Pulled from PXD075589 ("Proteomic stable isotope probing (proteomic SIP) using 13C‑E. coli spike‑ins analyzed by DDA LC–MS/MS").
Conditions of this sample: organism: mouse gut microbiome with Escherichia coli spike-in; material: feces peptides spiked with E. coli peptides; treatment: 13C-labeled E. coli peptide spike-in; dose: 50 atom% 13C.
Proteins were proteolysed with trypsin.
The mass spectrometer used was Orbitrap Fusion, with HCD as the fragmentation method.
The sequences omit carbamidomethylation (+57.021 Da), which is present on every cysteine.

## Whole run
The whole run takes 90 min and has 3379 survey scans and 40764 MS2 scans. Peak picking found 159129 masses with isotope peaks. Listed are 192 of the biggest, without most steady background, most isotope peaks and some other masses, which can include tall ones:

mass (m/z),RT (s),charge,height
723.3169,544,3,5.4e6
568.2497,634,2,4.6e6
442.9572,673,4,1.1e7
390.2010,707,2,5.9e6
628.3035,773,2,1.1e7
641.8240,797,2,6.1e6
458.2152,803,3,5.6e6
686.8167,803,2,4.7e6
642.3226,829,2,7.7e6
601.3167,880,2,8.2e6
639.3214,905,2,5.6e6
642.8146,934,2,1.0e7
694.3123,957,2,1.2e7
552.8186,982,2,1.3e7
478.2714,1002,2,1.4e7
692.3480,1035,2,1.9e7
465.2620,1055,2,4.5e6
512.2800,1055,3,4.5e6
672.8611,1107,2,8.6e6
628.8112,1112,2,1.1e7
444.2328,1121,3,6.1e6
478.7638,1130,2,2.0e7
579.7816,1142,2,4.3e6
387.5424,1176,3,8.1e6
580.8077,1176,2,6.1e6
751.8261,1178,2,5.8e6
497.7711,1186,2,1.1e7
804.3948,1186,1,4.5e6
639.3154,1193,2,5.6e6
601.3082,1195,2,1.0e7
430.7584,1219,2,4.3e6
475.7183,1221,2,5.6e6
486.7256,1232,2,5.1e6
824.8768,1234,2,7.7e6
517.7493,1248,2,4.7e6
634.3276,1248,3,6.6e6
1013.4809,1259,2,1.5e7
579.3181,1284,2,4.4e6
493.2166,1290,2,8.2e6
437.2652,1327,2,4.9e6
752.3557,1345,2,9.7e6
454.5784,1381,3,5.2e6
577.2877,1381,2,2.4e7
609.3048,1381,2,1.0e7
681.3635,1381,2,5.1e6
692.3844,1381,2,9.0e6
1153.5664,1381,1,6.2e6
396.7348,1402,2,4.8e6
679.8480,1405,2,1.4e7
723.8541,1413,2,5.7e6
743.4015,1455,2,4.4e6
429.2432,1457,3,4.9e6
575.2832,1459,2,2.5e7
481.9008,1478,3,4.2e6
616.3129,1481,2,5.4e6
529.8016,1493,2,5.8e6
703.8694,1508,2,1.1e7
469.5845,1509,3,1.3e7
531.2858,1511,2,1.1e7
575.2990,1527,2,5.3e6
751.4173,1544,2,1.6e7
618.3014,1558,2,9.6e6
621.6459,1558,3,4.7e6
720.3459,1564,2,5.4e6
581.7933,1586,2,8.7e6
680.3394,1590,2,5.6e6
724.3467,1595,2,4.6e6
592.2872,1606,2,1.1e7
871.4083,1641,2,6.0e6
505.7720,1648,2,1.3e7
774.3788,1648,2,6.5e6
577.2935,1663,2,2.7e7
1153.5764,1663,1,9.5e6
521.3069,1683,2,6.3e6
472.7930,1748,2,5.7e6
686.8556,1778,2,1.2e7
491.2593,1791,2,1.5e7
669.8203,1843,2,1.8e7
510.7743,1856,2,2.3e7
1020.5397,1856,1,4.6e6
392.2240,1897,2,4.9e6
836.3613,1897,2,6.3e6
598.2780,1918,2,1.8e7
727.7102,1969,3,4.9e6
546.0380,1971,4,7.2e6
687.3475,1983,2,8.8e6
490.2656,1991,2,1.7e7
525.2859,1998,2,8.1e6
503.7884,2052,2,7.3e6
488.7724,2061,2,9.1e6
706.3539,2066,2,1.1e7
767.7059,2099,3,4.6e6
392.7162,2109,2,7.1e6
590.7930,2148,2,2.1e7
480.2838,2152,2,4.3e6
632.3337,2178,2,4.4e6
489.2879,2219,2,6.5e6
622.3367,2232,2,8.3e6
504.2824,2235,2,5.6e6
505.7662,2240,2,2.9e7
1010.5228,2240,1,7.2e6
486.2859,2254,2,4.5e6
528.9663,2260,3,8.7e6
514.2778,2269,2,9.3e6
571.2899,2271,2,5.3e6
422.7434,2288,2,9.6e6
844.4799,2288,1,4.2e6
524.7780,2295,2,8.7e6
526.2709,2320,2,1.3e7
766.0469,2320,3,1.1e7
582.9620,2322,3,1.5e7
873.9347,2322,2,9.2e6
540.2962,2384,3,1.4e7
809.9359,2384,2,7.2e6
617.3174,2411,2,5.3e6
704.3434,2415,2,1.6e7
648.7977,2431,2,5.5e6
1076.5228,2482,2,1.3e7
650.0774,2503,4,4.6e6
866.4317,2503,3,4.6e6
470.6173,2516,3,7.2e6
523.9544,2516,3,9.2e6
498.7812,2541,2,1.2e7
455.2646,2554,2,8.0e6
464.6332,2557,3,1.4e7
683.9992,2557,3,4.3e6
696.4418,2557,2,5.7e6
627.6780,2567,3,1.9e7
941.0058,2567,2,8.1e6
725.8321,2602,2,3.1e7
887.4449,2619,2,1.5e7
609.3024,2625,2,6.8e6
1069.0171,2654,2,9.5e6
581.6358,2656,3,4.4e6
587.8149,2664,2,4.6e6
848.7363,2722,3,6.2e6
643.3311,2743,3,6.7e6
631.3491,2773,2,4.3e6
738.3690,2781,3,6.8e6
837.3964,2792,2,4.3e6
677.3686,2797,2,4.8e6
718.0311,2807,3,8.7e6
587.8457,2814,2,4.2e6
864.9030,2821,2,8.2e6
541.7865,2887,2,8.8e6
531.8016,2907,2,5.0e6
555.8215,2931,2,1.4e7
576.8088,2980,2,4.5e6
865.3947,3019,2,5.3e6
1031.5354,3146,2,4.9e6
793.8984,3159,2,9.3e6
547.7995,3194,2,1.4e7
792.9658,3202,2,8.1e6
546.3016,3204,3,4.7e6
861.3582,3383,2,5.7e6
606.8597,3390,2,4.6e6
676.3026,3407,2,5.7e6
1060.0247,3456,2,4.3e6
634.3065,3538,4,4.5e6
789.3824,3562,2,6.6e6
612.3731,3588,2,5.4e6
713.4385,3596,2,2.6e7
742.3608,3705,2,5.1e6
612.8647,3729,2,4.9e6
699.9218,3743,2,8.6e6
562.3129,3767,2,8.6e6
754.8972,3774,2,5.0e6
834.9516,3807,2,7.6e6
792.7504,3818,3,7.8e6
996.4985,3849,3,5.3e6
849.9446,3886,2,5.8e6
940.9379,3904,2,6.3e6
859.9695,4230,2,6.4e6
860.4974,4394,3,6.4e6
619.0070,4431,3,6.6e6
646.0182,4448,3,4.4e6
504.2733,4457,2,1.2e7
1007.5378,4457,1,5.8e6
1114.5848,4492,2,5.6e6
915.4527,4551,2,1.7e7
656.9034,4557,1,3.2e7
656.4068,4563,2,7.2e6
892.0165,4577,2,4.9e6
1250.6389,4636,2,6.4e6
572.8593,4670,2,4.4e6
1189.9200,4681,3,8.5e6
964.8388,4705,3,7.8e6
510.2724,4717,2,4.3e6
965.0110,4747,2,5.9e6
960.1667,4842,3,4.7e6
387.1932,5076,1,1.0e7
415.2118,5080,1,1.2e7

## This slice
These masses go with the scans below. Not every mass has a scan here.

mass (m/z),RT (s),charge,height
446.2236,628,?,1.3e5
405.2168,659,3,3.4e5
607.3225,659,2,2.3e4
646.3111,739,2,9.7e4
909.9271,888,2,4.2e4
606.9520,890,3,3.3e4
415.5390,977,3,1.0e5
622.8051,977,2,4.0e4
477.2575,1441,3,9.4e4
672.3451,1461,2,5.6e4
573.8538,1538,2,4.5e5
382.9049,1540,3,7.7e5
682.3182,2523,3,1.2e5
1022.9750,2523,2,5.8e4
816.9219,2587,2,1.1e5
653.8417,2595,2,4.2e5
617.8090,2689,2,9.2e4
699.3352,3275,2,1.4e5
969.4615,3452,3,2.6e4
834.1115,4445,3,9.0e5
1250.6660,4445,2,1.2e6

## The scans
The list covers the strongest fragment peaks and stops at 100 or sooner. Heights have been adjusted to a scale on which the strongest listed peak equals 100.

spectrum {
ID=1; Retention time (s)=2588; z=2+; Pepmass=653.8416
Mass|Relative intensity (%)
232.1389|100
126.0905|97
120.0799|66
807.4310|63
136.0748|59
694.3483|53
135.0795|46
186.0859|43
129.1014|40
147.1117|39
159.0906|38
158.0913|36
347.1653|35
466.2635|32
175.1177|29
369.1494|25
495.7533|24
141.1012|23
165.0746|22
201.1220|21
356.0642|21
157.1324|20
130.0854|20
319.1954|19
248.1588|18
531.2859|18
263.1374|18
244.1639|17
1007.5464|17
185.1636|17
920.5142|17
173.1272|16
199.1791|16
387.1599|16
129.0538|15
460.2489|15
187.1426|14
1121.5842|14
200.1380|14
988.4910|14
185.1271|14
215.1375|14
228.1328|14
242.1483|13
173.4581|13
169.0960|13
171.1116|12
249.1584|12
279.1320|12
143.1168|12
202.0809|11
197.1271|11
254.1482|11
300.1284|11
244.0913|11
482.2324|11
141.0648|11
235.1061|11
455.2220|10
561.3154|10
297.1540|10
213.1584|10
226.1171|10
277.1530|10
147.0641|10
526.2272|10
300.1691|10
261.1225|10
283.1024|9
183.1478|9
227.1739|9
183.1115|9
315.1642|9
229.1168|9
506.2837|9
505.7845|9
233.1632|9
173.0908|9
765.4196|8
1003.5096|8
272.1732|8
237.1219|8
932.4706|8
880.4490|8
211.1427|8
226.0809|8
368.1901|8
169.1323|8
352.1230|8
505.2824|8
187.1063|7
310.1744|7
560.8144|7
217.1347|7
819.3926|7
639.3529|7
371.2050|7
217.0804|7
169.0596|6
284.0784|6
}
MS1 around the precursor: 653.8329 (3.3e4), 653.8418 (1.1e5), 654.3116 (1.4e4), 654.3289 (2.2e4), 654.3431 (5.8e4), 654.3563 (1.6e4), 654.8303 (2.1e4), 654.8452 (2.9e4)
Proposed sequence: none found

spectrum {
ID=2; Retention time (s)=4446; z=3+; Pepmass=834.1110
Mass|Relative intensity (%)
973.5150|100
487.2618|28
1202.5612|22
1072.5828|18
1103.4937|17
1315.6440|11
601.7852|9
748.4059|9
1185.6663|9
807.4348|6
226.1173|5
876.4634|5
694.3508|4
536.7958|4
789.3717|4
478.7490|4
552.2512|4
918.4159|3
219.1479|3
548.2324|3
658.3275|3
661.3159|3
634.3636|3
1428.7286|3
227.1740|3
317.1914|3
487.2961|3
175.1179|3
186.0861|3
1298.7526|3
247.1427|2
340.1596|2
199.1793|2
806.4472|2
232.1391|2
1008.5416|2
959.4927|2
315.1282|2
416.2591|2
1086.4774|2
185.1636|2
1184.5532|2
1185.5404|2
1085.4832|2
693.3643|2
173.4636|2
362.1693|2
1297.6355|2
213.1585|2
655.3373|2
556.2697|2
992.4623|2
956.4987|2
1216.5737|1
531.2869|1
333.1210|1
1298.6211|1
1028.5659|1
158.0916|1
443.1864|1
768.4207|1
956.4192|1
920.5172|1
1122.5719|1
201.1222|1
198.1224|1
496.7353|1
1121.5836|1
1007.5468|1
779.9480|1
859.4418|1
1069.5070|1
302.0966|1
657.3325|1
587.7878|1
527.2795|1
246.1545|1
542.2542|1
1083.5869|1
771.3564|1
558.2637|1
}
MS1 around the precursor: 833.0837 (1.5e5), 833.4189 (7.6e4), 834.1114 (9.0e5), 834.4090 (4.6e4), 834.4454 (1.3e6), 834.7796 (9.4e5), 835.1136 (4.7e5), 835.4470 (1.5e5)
Proposed sequence: VFDGELQEGQVLIVPQNFAVAAR
Confidence: firm
Interpreted peaks:
973.5150 y9
487.2618 y9(2+)
1202.5612 b11
1072.5828 y10
1103.4937 b10
1315.6440 b12
748.4059 y7
1185.6663 y11
226.1173 internal PQ
876.4634 y8
536.7958 y10(2+)
789.3717 b7
478.7490 y9-NH3(2+)
918.4159 b8
219.1479 a2
548.2324 b5
661.3159 b6
634.3636 y6
1428.7286 b13
227.1740 internal LI
317.1914 y3
487.2961 y5
175.1179 y1
186.0861 internal GQ
1298.7526 y12
247.1427 b2
340.1596 internal PQN
199.1793 internal LI-CO
315.1282 internal QEG
416.2591 y4
1086.4774 b10-NH3
185.1636 internal VL-CO
1184.5532 b11-H2O
1185.5404 b11-NH3
1085.4832 b10-H2O
362.1693 b3
1297.6355 b12-H2O
213.1585 internal VL
1298.6211 b12-NH3
158.0916 y1-NH3
443.1864 internal QEGQ
198.1224 internal PQ-CO
859.4418 y8-NH3
302.0966 internal DGE
657.3325 internal PQNFAV
246.1545 y2
771.3564 b7-H2O
558.2637 internal PQNFA

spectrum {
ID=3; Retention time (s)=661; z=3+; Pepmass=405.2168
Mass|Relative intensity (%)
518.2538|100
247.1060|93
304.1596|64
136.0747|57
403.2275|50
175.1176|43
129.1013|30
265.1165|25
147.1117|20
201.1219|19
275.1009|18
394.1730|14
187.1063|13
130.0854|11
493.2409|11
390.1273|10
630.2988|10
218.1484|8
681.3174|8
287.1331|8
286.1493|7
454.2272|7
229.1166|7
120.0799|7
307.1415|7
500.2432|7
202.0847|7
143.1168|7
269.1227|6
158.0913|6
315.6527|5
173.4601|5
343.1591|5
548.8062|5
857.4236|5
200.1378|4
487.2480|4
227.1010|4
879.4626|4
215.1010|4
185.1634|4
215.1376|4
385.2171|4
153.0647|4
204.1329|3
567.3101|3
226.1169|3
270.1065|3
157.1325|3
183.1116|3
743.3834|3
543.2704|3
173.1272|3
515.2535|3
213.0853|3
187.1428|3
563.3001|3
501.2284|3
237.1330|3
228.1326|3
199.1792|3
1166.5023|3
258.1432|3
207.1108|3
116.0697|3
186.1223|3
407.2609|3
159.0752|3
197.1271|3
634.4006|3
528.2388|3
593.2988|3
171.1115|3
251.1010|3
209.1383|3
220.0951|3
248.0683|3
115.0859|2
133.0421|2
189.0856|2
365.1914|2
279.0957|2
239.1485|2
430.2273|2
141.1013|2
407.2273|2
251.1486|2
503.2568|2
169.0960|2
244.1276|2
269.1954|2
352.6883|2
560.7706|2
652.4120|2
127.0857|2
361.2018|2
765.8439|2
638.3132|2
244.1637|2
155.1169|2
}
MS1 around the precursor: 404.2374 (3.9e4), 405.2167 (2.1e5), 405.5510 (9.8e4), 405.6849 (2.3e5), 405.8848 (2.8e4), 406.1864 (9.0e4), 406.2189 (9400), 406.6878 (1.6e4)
Proposed sequence: KDLNIHVSCK
Confidence: good
Interpreted peaks:
129.1013 y1-H2O
147.1117 y1
394.1730 y3
130.0854 y1-NH3
493.2409 y4
630.2988 y5
454.2272 b4-NH3
307.1415 y2
315.6527 y5(2+)
857.4236 y7
227.1010 b2-NH3
567.3101 b5-NH3
226.1169 b2-H2O
743.3834 y6
543.2704 y9(2+)
133.0421 imm(C(cam))
244.1276 b2
352.6883 b6-NH3(2+)
361.2018 b6(2+)

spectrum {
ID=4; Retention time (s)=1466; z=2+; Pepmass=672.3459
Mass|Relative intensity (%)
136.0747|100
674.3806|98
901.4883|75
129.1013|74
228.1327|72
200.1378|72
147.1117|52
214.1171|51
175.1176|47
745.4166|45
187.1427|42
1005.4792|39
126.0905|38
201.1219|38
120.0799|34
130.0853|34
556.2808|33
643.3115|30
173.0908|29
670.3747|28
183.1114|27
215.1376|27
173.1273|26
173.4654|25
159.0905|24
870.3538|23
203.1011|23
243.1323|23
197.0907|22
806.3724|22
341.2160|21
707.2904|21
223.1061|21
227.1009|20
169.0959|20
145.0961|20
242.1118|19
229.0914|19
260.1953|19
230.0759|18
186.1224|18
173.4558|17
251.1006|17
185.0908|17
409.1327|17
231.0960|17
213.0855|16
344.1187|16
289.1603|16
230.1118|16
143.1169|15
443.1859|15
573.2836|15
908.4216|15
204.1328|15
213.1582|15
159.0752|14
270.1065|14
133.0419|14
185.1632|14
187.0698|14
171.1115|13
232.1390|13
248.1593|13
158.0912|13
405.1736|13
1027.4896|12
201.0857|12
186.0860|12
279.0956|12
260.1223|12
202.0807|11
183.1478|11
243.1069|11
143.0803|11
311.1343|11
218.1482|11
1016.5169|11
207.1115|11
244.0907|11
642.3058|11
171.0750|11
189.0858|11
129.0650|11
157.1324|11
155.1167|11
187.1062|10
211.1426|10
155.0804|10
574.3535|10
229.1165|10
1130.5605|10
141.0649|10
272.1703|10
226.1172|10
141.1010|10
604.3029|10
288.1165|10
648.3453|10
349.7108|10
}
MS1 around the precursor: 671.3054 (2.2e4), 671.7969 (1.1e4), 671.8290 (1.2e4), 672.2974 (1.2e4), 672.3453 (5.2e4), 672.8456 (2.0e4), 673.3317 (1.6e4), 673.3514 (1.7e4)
Proposed sequence: VNNDPETSNLLK
Confidence: good
Interpreted peaks:
901.4883 y8
129.1013 y1-H2O
147.1117 y1
214.1171 b2
130.0853 y1-NH3
197.0907 b2-NH3
260.1953 y2
186.1224 a2
443.1859 b4
311.1343 b3-NH3
1016.5169 y9
574.3535 y5
1130.5605 y10

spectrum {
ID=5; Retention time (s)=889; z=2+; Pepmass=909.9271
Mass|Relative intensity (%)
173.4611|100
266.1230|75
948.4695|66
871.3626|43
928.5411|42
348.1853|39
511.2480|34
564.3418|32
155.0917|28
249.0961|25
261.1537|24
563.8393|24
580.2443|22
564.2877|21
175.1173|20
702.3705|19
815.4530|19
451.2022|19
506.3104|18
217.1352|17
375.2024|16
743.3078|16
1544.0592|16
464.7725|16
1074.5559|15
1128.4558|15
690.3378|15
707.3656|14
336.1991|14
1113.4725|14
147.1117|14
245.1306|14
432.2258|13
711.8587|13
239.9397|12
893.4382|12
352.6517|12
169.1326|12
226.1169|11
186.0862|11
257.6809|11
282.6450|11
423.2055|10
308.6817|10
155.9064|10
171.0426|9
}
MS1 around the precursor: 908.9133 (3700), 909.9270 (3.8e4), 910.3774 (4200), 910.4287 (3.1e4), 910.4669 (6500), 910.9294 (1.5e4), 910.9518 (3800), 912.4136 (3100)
Proposed sequence: HQNAEYQPGSPVYSNK
Confidence: firm
Interpreted peaks:
266.1230 b2
948.4695 y9
871.3626 b7
348.1853 y3
511.2480 y4
249.0961 b2-NH3
261.1537 y2
580.2443 b5
451.2022 b4
743.3078 b6
690.3378 y6-NH3
707.3656 y6
147.1117 y1
423.2055 a4

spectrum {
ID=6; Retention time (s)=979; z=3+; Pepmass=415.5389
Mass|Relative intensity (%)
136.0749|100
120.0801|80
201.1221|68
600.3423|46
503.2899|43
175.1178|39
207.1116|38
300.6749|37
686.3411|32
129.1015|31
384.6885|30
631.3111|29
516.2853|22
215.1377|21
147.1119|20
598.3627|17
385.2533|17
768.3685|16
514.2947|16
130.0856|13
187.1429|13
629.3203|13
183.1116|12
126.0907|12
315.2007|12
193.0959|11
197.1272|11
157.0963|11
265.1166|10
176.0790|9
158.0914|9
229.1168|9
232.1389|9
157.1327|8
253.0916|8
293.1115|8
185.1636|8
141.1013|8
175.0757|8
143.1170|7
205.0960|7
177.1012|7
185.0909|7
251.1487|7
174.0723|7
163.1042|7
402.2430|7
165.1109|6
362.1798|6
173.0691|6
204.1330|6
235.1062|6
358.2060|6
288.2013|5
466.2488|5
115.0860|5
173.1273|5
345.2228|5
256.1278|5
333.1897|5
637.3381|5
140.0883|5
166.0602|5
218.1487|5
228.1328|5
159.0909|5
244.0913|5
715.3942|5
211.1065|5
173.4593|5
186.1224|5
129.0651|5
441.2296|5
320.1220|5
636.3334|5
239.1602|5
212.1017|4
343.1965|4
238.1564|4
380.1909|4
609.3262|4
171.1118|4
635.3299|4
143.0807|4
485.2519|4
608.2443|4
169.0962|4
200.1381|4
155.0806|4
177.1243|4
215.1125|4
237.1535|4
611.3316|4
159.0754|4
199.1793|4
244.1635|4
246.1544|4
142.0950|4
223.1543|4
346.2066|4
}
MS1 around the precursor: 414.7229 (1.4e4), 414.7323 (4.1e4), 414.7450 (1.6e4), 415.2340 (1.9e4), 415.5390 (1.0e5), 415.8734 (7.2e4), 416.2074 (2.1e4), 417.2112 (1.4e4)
Proposed sequence: AYEIHDNGIGR
Confidence: firm
Interpreted peaks:
136.0749 imm(Y)
175.1178 y1
207.1116 a2
384.6885 y7(2+)
631.3111 y6
516.2853 y5
768.3685 y7
158.0914 y1-NH3
232.1389 y2
402.2430 y4
362.1798 internal EIH-H2O
235.1062 b2
345.2228 y3
228.1328 internal GIG
441.2296 y8(2+)
380.1909 internal EIH
215.1125 y2-NH3

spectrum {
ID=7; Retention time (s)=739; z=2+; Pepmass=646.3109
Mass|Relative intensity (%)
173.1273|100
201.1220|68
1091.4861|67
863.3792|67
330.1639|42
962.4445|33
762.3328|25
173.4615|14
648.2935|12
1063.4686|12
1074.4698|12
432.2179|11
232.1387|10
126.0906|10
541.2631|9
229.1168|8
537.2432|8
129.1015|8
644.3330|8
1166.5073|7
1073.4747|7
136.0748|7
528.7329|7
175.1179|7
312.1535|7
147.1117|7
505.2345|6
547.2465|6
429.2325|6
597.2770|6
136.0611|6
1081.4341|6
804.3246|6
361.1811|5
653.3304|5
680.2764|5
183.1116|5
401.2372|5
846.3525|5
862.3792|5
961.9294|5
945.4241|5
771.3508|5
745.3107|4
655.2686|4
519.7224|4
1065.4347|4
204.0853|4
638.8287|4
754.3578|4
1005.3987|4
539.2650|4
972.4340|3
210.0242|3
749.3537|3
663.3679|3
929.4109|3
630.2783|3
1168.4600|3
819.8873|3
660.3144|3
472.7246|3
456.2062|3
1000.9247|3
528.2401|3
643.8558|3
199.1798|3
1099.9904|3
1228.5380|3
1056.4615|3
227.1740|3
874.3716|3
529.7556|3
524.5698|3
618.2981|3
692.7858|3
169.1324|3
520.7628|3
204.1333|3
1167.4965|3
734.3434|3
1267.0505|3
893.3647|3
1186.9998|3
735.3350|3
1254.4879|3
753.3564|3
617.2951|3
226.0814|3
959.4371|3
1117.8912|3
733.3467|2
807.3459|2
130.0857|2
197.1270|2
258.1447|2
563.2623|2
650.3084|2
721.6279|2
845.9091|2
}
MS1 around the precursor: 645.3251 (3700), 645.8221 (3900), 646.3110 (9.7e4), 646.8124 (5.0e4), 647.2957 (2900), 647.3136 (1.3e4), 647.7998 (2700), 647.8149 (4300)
Proposed sequence: TVEVTNTDAEGR
Confidence: firm
Interpreted peaks:
173.1273 a2
201.1220 b2
1091.4861 y10
863.3792 y8
330.1639 b3
962.4445 y9
762.3328 y7
648.2935 y6
1074.4698 y10-NH3
432.2179 y4
232.1387 y2
229.1168 internal VE
537.2432 y10-H2O(2+)
1073.4747 y10-H2O
175.1179 y1
312.1535 b3-H2O
547.2465 y5
429.2325 b4
361.1811 y3
183.1116 b2-H2O
401.2372 a4
846.3525 y8-NH3
945.4241 y9-NH3
745.3107 y7-NH3
630.2783 y6-H2O
472.7246 y9-H2O(2+)

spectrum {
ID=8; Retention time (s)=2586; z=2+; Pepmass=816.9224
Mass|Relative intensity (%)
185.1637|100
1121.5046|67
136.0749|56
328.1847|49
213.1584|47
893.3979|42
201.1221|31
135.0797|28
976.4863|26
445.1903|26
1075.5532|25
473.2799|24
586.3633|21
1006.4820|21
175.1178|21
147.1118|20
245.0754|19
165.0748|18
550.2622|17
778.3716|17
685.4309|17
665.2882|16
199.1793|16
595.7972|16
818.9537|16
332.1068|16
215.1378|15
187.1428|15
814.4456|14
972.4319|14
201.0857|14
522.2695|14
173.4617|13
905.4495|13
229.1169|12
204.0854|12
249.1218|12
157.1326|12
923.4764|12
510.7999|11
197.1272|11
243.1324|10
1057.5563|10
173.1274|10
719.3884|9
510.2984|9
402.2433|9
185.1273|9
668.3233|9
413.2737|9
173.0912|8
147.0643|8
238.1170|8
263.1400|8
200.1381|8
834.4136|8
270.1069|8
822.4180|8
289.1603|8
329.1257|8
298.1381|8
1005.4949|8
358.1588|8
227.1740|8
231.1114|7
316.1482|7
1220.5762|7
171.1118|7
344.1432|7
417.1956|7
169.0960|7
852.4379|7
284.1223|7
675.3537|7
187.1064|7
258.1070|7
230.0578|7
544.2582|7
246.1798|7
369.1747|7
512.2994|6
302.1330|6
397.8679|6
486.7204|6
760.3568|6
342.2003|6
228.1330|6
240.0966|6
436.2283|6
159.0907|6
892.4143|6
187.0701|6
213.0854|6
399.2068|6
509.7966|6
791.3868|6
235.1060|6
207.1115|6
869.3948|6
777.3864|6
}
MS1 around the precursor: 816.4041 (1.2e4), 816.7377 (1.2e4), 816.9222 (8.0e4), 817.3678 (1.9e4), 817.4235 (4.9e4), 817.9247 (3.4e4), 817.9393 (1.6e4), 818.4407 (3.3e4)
Proposed sequence: ISDEIVAADSGESIVK
Confidence: good
Interpreted peaks:
201.1221 b2
976.4863 y10
445.1903 b4
1075.5532 y11
147.1118 y1
905.4495 y9
173.1274 a2
719.3884 y7
834.4136 y8
298.1381 b3-H2O
316.1482 b3
417.1956 a4
246.1798 y2

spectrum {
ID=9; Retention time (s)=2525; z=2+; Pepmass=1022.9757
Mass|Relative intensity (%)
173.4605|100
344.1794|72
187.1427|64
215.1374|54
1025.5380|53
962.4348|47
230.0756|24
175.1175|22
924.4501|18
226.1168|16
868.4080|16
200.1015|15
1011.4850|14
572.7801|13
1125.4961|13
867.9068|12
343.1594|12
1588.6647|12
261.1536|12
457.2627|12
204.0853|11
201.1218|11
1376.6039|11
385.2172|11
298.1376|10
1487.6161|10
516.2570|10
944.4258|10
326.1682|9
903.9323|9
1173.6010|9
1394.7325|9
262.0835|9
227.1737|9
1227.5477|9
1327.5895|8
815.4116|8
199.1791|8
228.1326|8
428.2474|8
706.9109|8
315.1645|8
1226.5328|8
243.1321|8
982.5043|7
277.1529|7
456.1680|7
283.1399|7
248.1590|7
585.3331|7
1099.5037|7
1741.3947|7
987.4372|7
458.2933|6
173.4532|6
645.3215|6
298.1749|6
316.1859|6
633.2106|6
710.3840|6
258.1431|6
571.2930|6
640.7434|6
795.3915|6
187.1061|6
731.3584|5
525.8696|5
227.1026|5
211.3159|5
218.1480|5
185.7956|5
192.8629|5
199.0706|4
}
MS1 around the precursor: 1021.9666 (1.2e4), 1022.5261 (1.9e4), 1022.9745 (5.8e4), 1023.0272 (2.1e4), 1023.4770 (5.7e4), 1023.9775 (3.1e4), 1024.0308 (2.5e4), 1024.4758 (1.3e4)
Proposed sequence: TIEITCTTYPYADMHTK
Confidence: firm
Interpreted peaks:
344.1794 b3
187.1427 a2
215.1374 b2
962.4348 y8
1125.4961 y9
1588.6647 y13
457.2627 b4
385.2172 y3
1487.6161 y12
516.2570 y4
944.4258 y8-H2O
326.1682 b3-H2O
1327.5895 y11
1226.5328 y10
248.1590 y2
316.1859 a3

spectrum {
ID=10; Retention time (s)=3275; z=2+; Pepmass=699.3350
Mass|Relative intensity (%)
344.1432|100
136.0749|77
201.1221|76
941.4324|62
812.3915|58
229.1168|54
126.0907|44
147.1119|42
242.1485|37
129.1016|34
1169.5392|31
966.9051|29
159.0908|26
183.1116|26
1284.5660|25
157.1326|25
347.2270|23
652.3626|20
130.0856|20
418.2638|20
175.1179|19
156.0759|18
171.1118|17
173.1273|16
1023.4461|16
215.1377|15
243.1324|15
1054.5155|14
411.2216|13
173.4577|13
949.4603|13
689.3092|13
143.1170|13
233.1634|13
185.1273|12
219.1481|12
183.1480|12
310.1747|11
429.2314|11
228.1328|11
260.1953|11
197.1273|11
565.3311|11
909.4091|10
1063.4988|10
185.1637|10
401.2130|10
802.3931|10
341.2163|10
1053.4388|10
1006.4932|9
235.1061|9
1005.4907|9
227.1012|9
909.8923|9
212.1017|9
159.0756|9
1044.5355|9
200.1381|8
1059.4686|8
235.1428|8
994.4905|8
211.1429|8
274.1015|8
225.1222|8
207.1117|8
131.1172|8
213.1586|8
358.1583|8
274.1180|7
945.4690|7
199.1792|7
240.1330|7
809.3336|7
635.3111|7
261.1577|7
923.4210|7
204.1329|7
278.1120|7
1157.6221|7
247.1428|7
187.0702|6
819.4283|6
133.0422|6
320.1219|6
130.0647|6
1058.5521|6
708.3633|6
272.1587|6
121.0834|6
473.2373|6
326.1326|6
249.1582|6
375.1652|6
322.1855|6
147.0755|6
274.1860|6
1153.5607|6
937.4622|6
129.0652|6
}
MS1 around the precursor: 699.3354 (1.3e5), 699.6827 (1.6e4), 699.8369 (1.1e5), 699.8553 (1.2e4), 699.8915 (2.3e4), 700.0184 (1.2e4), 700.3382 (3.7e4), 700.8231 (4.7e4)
Proposed sequence: LDDLECSFASLK
Confidence: firm
Interpreted peaks:
344.1432 b3
201.1221 a2
941.4324 y8
812.3915 y7
229.1168 b2
147.1119 y1
129.1016 y1-H2O
1169.5392 y10
1284.5660 y11
347.2270 y3
652.3626 y6
130.0856 y1-NH3
418.2638 y4
1054.5155 y9
260.1953 y2
565.3311 y5
358.1583 internal DLE
923.4210 y8-H2O
133.0422 imm(C(cam))
272.1587 internal ASL
326.1326 b3-H2O

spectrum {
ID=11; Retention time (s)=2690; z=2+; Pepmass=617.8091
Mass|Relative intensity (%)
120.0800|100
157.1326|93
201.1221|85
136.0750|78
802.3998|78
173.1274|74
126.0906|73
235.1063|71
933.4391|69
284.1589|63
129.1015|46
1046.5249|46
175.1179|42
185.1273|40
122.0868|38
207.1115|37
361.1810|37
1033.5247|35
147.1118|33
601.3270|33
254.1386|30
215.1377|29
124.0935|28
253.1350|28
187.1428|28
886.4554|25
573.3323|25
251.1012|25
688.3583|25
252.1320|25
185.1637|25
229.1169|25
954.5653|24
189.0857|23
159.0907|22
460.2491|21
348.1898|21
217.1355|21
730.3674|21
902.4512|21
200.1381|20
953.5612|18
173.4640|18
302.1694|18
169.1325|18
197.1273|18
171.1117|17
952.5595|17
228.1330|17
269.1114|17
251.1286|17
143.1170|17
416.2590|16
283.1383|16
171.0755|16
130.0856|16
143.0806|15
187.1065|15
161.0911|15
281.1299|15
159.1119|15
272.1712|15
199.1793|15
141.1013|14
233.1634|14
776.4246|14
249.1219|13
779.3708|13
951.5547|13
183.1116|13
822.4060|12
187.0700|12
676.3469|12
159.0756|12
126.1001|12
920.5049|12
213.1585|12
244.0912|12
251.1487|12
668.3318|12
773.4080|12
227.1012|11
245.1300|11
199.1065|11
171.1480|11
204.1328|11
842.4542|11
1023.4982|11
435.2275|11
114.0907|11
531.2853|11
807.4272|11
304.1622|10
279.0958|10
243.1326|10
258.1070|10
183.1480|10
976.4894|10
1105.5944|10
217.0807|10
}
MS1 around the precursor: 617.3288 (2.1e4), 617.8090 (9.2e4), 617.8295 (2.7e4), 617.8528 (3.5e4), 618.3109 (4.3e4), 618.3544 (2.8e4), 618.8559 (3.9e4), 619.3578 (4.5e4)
Proposed sequence: STLMNDLVGER
Confidence: firm
Interpreted peaks:
802.3998 y7
933.4391 y8
284.1589 b3-H2O
1046.5249 y9
175.1179 y1
361.1810 y3
573.3323 y5
688.3583 y6
189.0857 b2
460.2491 y4
302.1694 b3
171.0755 b2-H2O
161.0911 a2
304.1622 y2

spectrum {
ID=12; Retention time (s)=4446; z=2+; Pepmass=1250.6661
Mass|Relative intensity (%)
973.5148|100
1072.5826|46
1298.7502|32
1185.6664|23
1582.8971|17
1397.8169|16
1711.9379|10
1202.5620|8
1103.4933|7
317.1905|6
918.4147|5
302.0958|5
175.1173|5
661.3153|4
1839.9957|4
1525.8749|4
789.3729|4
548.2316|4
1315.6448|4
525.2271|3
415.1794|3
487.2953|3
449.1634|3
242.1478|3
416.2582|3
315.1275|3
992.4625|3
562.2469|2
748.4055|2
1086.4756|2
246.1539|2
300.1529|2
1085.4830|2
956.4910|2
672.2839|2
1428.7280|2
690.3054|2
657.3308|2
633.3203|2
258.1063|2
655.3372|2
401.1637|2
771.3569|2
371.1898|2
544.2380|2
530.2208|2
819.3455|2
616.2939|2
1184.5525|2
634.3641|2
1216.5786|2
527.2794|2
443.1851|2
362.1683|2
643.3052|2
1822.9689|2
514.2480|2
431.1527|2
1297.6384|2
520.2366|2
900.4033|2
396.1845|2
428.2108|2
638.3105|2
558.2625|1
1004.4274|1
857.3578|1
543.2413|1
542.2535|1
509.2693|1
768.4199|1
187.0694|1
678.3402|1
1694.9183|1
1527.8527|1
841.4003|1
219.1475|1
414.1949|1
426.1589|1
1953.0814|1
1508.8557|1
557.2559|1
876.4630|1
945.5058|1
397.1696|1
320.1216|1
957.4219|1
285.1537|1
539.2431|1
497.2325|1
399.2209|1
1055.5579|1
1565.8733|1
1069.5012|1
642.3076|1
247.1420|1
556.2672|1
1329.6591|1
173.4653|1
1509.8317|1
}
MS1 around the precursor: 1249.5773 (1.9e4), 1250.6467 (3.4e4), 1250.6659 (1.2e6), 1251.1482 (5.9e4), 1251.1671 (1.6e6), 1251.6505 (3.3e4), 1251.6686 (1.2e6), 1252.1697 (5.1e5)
Same neutral mass as scan 2, at another charge and at about the same time. The peaks in common include scan 2's y5, y6, y7, y8, y9, y10, y11 and y12.
Proposed sequence: VFDGELQEGQVLIVPQNFAVAAR
Confidence: firm
Interpreted peaks:
973.5148 y9
1072.5826 y10
1298.7502 y12
1185.6664 y11
1582.8971 y15
1397.8169 y13
1711.9379 y16
1202.5620 b11
1103.4933 b10
317.1905 y3
918.4147 b8
302.0958 internal DGE
175.1173 y1
661.3153 b6
1839.9957 y17
1525.8749 y14
789.3729 b7
548.2316 b5
1315.6448 b12
415.1794 internal DGEL
487.2953 y5
449.1634 internal FDGE
242.1478 internal LQ
416.2582 y4
315.1275 internal QEG
748.4055 y7
1086.4756 b10-NH3
246.1539 y2
300.1529 internal GEL
1085.4830 b10-H2O
956.4910 y9-NH3
1428.7280 b13
657.3308 internal PQNFAV
633.3203 a6
258.1063 internal QE
771.3569 b7-H2O
371.1898 internal ELQ
530.2208 b5-H2O
1184.5525 b11-H2O
634.3641 y6
443.1851 internal QEGQ
362.1683 b3
643.3052 b6-H2O
1822.9689 y17-NH3
1297.6384 b12-H2O
520.2366 a5
900.4033 b8-H2O
428.2108 internal GELQ
558.2625 internal PQNFA
187.0694 internal GE
1694.9183 y16-NH3
219.1475 a2
414.1949 internal EGQV
1953.0814 y18
1508.8557 y14-NH3
876.4630 y8
320.1216 internal FDG
957.4219 b9-H2O
285.1537 internal GQV
1055.5579 y10-NH3
1565.8733 y15-NH3
247.1420 b2

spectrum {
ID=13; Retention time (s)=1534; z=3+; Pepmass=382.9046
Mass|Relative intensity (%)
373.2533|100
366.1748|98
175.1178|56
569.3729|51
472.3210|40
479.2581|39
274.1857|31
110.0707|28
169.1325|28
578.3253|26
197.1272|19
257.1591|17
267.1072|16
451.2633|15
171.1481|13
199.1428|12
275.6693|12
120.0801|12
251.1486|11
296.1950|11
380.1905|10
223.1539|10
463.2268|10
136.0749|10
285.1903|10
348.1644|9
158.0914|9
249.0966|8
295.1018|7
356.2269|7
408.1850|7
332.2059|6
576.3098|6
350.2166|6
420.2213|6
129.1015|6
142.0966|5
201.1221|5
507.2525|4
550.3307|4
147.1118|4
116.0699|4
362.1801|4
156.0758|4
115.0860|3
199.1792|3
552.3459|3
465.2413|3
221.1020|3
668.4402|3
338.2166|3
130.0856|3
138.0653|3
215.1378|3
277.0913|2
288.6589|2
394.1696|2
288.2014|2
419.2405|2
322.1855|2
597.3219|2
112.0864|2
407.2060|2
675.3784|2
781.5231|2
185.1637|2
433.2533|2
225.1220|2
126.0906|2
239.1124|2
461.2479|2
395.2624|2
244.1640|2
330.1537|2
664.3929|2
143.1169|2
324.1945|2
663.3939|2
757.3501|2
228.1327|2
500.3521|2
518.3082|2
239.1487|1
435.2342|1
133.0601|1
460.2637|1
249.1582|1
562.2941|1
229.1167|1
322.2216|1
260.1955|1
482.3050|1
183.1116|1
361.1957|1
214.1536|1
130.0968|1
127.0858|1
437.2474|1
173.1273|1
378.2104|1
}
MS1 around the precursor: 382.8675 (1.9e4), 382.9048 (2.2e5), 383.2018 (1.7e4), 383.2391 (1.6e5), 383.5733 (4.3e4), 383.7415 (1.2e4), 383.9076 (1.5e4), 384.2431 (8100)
Proposed sequence: VEHIVPVVVR
Confidence: firm
Interpreted peaks:
373.2533 y3
366.1748 b3
175.1178 y1
569.3729 y5
472.3210 y4
479.2581 b4
274.1857 y2
110.0707 imm(H)
169.1325 internal VP-CO
578.3253 b5
197.1272 internal VP
257.1591 y2-NH3
267.1072 internal EH
451.2633 a4
171.1481 internal VV-CO
199.1428 internal VV
251.1486 internal HI
296.1950 internal VPV
380.1905 internal EHI
223.1539 internal HI-CO
285.1903 y5(2+)
348.1644 b3-H2O
158.0914 y1-NH3
249.0966 internal EH-H2O
356.2269 y3-NH3
350.2166 internal HIV
201.1221 a2
550.3307 a5
362.1801 internal EHI-H2O
552.3459 y5-NH3
668.4402 y6
112.0864 imm(R-NH3)
675.3784 b6
781.5231 y7
239.1124 internal EH-CO
461.2479 b4-H2O
395.2624 internal VPVV
229.1167 b2

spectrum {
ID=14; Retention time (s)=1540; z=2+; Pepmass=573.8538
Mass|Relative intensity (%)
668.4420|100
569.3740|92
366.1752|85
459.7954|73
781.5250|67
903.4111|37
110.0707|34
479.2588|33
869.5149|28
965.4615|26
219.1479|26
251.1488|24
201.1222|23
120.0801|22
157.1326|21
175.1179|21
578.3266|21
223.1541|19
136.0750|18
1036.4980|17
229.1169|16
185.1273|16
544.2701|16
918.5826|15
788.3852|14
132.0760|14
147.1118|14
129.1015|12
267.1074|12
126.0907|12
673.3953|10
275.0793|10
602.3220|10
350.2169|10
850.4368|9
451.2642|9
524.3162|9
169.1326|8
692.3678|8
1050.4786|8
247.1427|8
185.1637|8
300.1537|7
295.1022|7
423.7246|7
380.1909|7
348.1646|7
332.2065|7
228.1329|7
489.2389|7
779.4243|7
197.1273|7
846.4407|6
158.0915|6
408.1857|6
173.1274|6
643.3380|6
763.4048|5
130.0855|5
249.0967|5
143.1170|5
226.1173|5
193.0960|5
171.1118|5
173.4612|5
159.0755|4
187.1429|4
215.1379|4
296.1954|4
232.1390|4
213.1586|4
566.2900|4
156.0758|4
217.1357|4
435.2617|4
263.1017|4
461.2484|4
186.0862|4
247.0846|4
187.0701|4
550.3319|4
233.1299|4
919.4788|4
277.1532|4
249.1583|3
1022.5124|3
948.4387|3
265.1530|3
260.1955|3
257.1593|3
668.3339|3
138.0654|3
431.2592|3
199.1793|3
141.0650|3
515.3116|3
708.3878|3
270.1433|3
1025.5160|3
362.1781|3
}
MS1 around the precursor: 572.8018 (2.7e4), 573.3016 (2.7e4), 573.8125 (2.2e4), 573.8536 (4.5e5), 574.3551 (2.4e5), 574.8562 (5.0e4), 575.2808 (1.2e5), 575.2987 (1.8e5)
Same neutral mass as scan 13, at another charge and at about the same time. Recurring here: scan 13's b2, b3, b4, b5, y1, y5, y6 and y7.
Proposed sequence: VEHIVPVVVR
Confidence: firm
Interpreted peaks:
668.4420 y6
569.3740 y5
366.1752 b3
459.7954 y8(2+)
781.5250 y7
110.0707 imm(H)
479.2588 b4
251.1488 internal HI
201.1222 a2
175.1179 y1
578.3266 b5
223.1541 internal HI-CO
229.1169 b2
918.5826 y8
267.1074 internal EH
350.2169 internal HIV
451.2642 a4
524.3162 y9(2+)
169.1326 internal VP-CO
185.1637 internal IV-CO
380.1909 internal EHI
348.1646 b3-H2O
197.1273 internal VP
158.0915 y1-NH3
249.0967 internal EH-H2O
296.1954 internal VPV
213.1586 internal IV
461.2484 b4-H2O
550.3319 a5
257.1593 y2-NH3
515.3116 y9-H2O(2+)
362.1781 internal EHI-H2O

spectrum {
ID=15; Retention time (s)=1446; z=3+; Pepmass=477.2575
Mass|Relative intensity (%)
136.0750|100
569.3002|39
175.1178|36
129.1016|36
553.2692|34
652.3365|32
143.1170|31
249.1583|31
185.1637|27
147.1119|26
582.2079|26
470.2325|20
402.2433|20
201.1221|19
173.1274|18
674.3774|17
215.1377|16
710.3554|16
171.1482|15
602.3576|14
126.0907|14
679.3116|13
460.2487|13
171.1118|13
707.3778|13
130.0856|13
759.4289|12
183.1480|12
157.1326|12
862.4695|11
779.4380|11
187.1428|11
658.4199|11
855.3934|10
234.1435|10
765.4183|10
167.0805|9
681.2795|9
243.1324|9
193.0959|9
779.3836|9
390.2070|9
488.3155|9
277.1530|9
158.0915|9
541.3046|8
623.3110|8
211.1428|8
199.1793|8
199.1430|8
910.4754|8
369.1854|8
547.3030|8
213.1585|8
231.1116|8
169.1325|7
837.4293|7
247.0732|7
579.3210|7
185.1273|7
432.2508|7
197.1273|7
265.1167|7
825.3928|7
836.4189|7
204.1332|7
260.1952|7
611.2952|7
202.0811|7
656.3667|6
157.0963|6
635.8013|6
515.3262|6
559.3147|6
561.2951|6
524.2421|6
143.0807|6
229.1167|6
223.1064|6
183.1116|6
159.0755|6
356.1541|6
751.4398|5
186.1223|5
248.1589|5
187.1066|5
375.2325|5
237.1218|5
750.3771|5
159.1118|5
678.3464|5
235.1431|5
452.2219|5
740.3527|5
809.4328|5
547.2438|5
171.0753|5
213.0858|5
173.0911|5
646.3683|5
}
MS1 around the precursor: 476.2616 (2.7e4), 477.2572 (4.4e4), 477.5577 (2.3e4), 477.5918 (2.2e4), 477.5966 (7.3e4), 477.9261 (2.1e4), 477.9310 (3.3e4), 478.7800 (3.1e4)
Proposed sequence: no reliable match

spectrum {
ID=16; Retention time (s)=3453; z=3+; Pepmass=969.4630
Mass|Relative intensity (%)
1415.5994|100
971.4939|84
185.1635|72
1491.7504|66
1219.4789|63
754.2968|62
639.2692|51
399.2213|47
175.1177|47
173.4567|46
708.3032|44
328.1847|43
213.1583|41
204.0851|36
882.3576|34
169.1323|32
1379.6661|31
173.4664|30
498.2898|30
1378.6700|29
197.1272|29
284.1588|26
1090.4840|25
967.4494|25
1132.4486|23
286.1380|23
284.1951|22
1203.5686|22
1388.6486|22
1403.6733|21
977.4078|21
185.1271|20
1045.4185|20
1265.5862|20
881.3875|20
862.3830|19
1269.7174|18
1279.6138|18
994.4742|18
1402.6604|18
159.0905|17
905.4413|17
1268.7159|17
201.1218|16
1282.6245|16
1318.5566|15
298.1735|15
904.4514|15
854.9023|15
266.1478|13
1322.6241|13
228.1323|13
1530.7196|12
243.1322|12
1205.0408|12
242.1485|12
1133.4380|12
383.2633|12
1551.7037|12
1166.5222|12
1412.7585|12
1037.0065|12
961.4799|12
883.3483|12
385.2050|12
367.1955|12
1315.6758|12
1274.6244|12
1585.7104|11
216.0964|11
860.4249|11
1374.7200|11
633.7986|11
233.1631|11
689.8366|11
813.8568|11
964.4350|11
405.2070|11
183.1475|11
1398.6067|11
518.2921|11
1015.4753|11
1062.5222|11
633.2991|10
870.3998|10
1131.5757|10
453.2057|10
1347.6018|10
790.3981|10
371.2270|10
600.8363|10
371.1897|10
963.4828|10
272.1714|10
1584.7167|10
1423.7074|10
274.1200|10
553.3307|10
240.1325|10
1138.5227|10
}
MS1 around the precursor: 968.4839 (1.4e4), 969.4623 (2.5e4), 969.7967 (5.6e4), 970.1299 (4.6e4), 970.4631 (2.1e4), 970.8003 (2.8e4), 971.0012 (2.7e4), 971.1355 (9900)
Proposed sequence: IVDAVLNNEHCILPVSSYQN(deam)GEYDR
Confidence: firm
Interpreted peaks:
1415.5994 y12
185.1635 a2
1491.7504 b13
1219.4789 y10
754.2968 y6
639.2692 y5
399.2213 b4
175.1177 y1
708.3032 y12(2+)
328.1847 b3
213.1583 b2
882.3576 y7
169.1323 internal PV-CO
1379.6661 b12 isotope
498.2898 b5
1378.6700 b12
197.1272 internal PV
284.1588 internal PVS
1132.4486 y9
286.1380 internal VDA
284.1951 internal AVL
1045.4185 y8
1265.5862 b11
1318.5566 y11
266.1478 internal PVS-H2O
228.1323 internal LN
1205.0408 y20(2+)
385.2050 internal VDAV
633.7986 b11(2+) isotope
689.8366 b12(2+)
633.2991 b11(2+)
453.2057 y3
1347.6018 y23(2+)
371.2270 a4
371.1897 internal PVSS
274.1200 internal CI

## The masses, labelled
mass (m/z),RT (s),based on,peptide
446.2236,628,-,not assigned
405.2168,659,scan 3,KDLNIHVSCK
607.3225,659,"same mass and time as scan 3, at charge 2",KDLNIHVSCK
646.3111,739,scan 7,TVEVTNTDAEGR
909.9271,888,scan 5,HQNAEYQPGSPVYSNK
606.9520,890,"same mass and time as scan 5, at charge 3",HQNAEYQPGSPVYSNK
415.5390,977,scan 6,AYEIHDNGIGR
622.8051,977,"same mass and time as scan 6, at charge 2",AYEIHDNGIGR
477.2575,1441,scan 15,not assigned
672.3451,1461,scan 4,VNNDPETSNLLK
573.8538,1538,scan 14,VEHIVPVVVR
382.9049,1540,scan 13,VEHIVPVVVR
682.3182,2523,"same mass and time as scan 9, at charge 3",TIEITCTTYPYADMHTK
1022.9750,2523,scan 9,TIEITCTTYPYADMHTK
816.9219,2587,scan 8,ISDEIVAADSGESIVK
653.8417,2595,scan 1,not assigned
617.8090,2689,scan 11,STLMNDLVGER
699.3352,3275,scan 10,LDDLECSFASLK
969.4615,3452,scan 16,IVDAVLNNEHCILPVSSYQN(deam)GEYDR
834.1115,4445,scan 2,VFDGELQEGQVLIVPQNFAVAAR
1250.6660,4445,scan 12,VFDGELQEGQVLIVPQNFAVAAR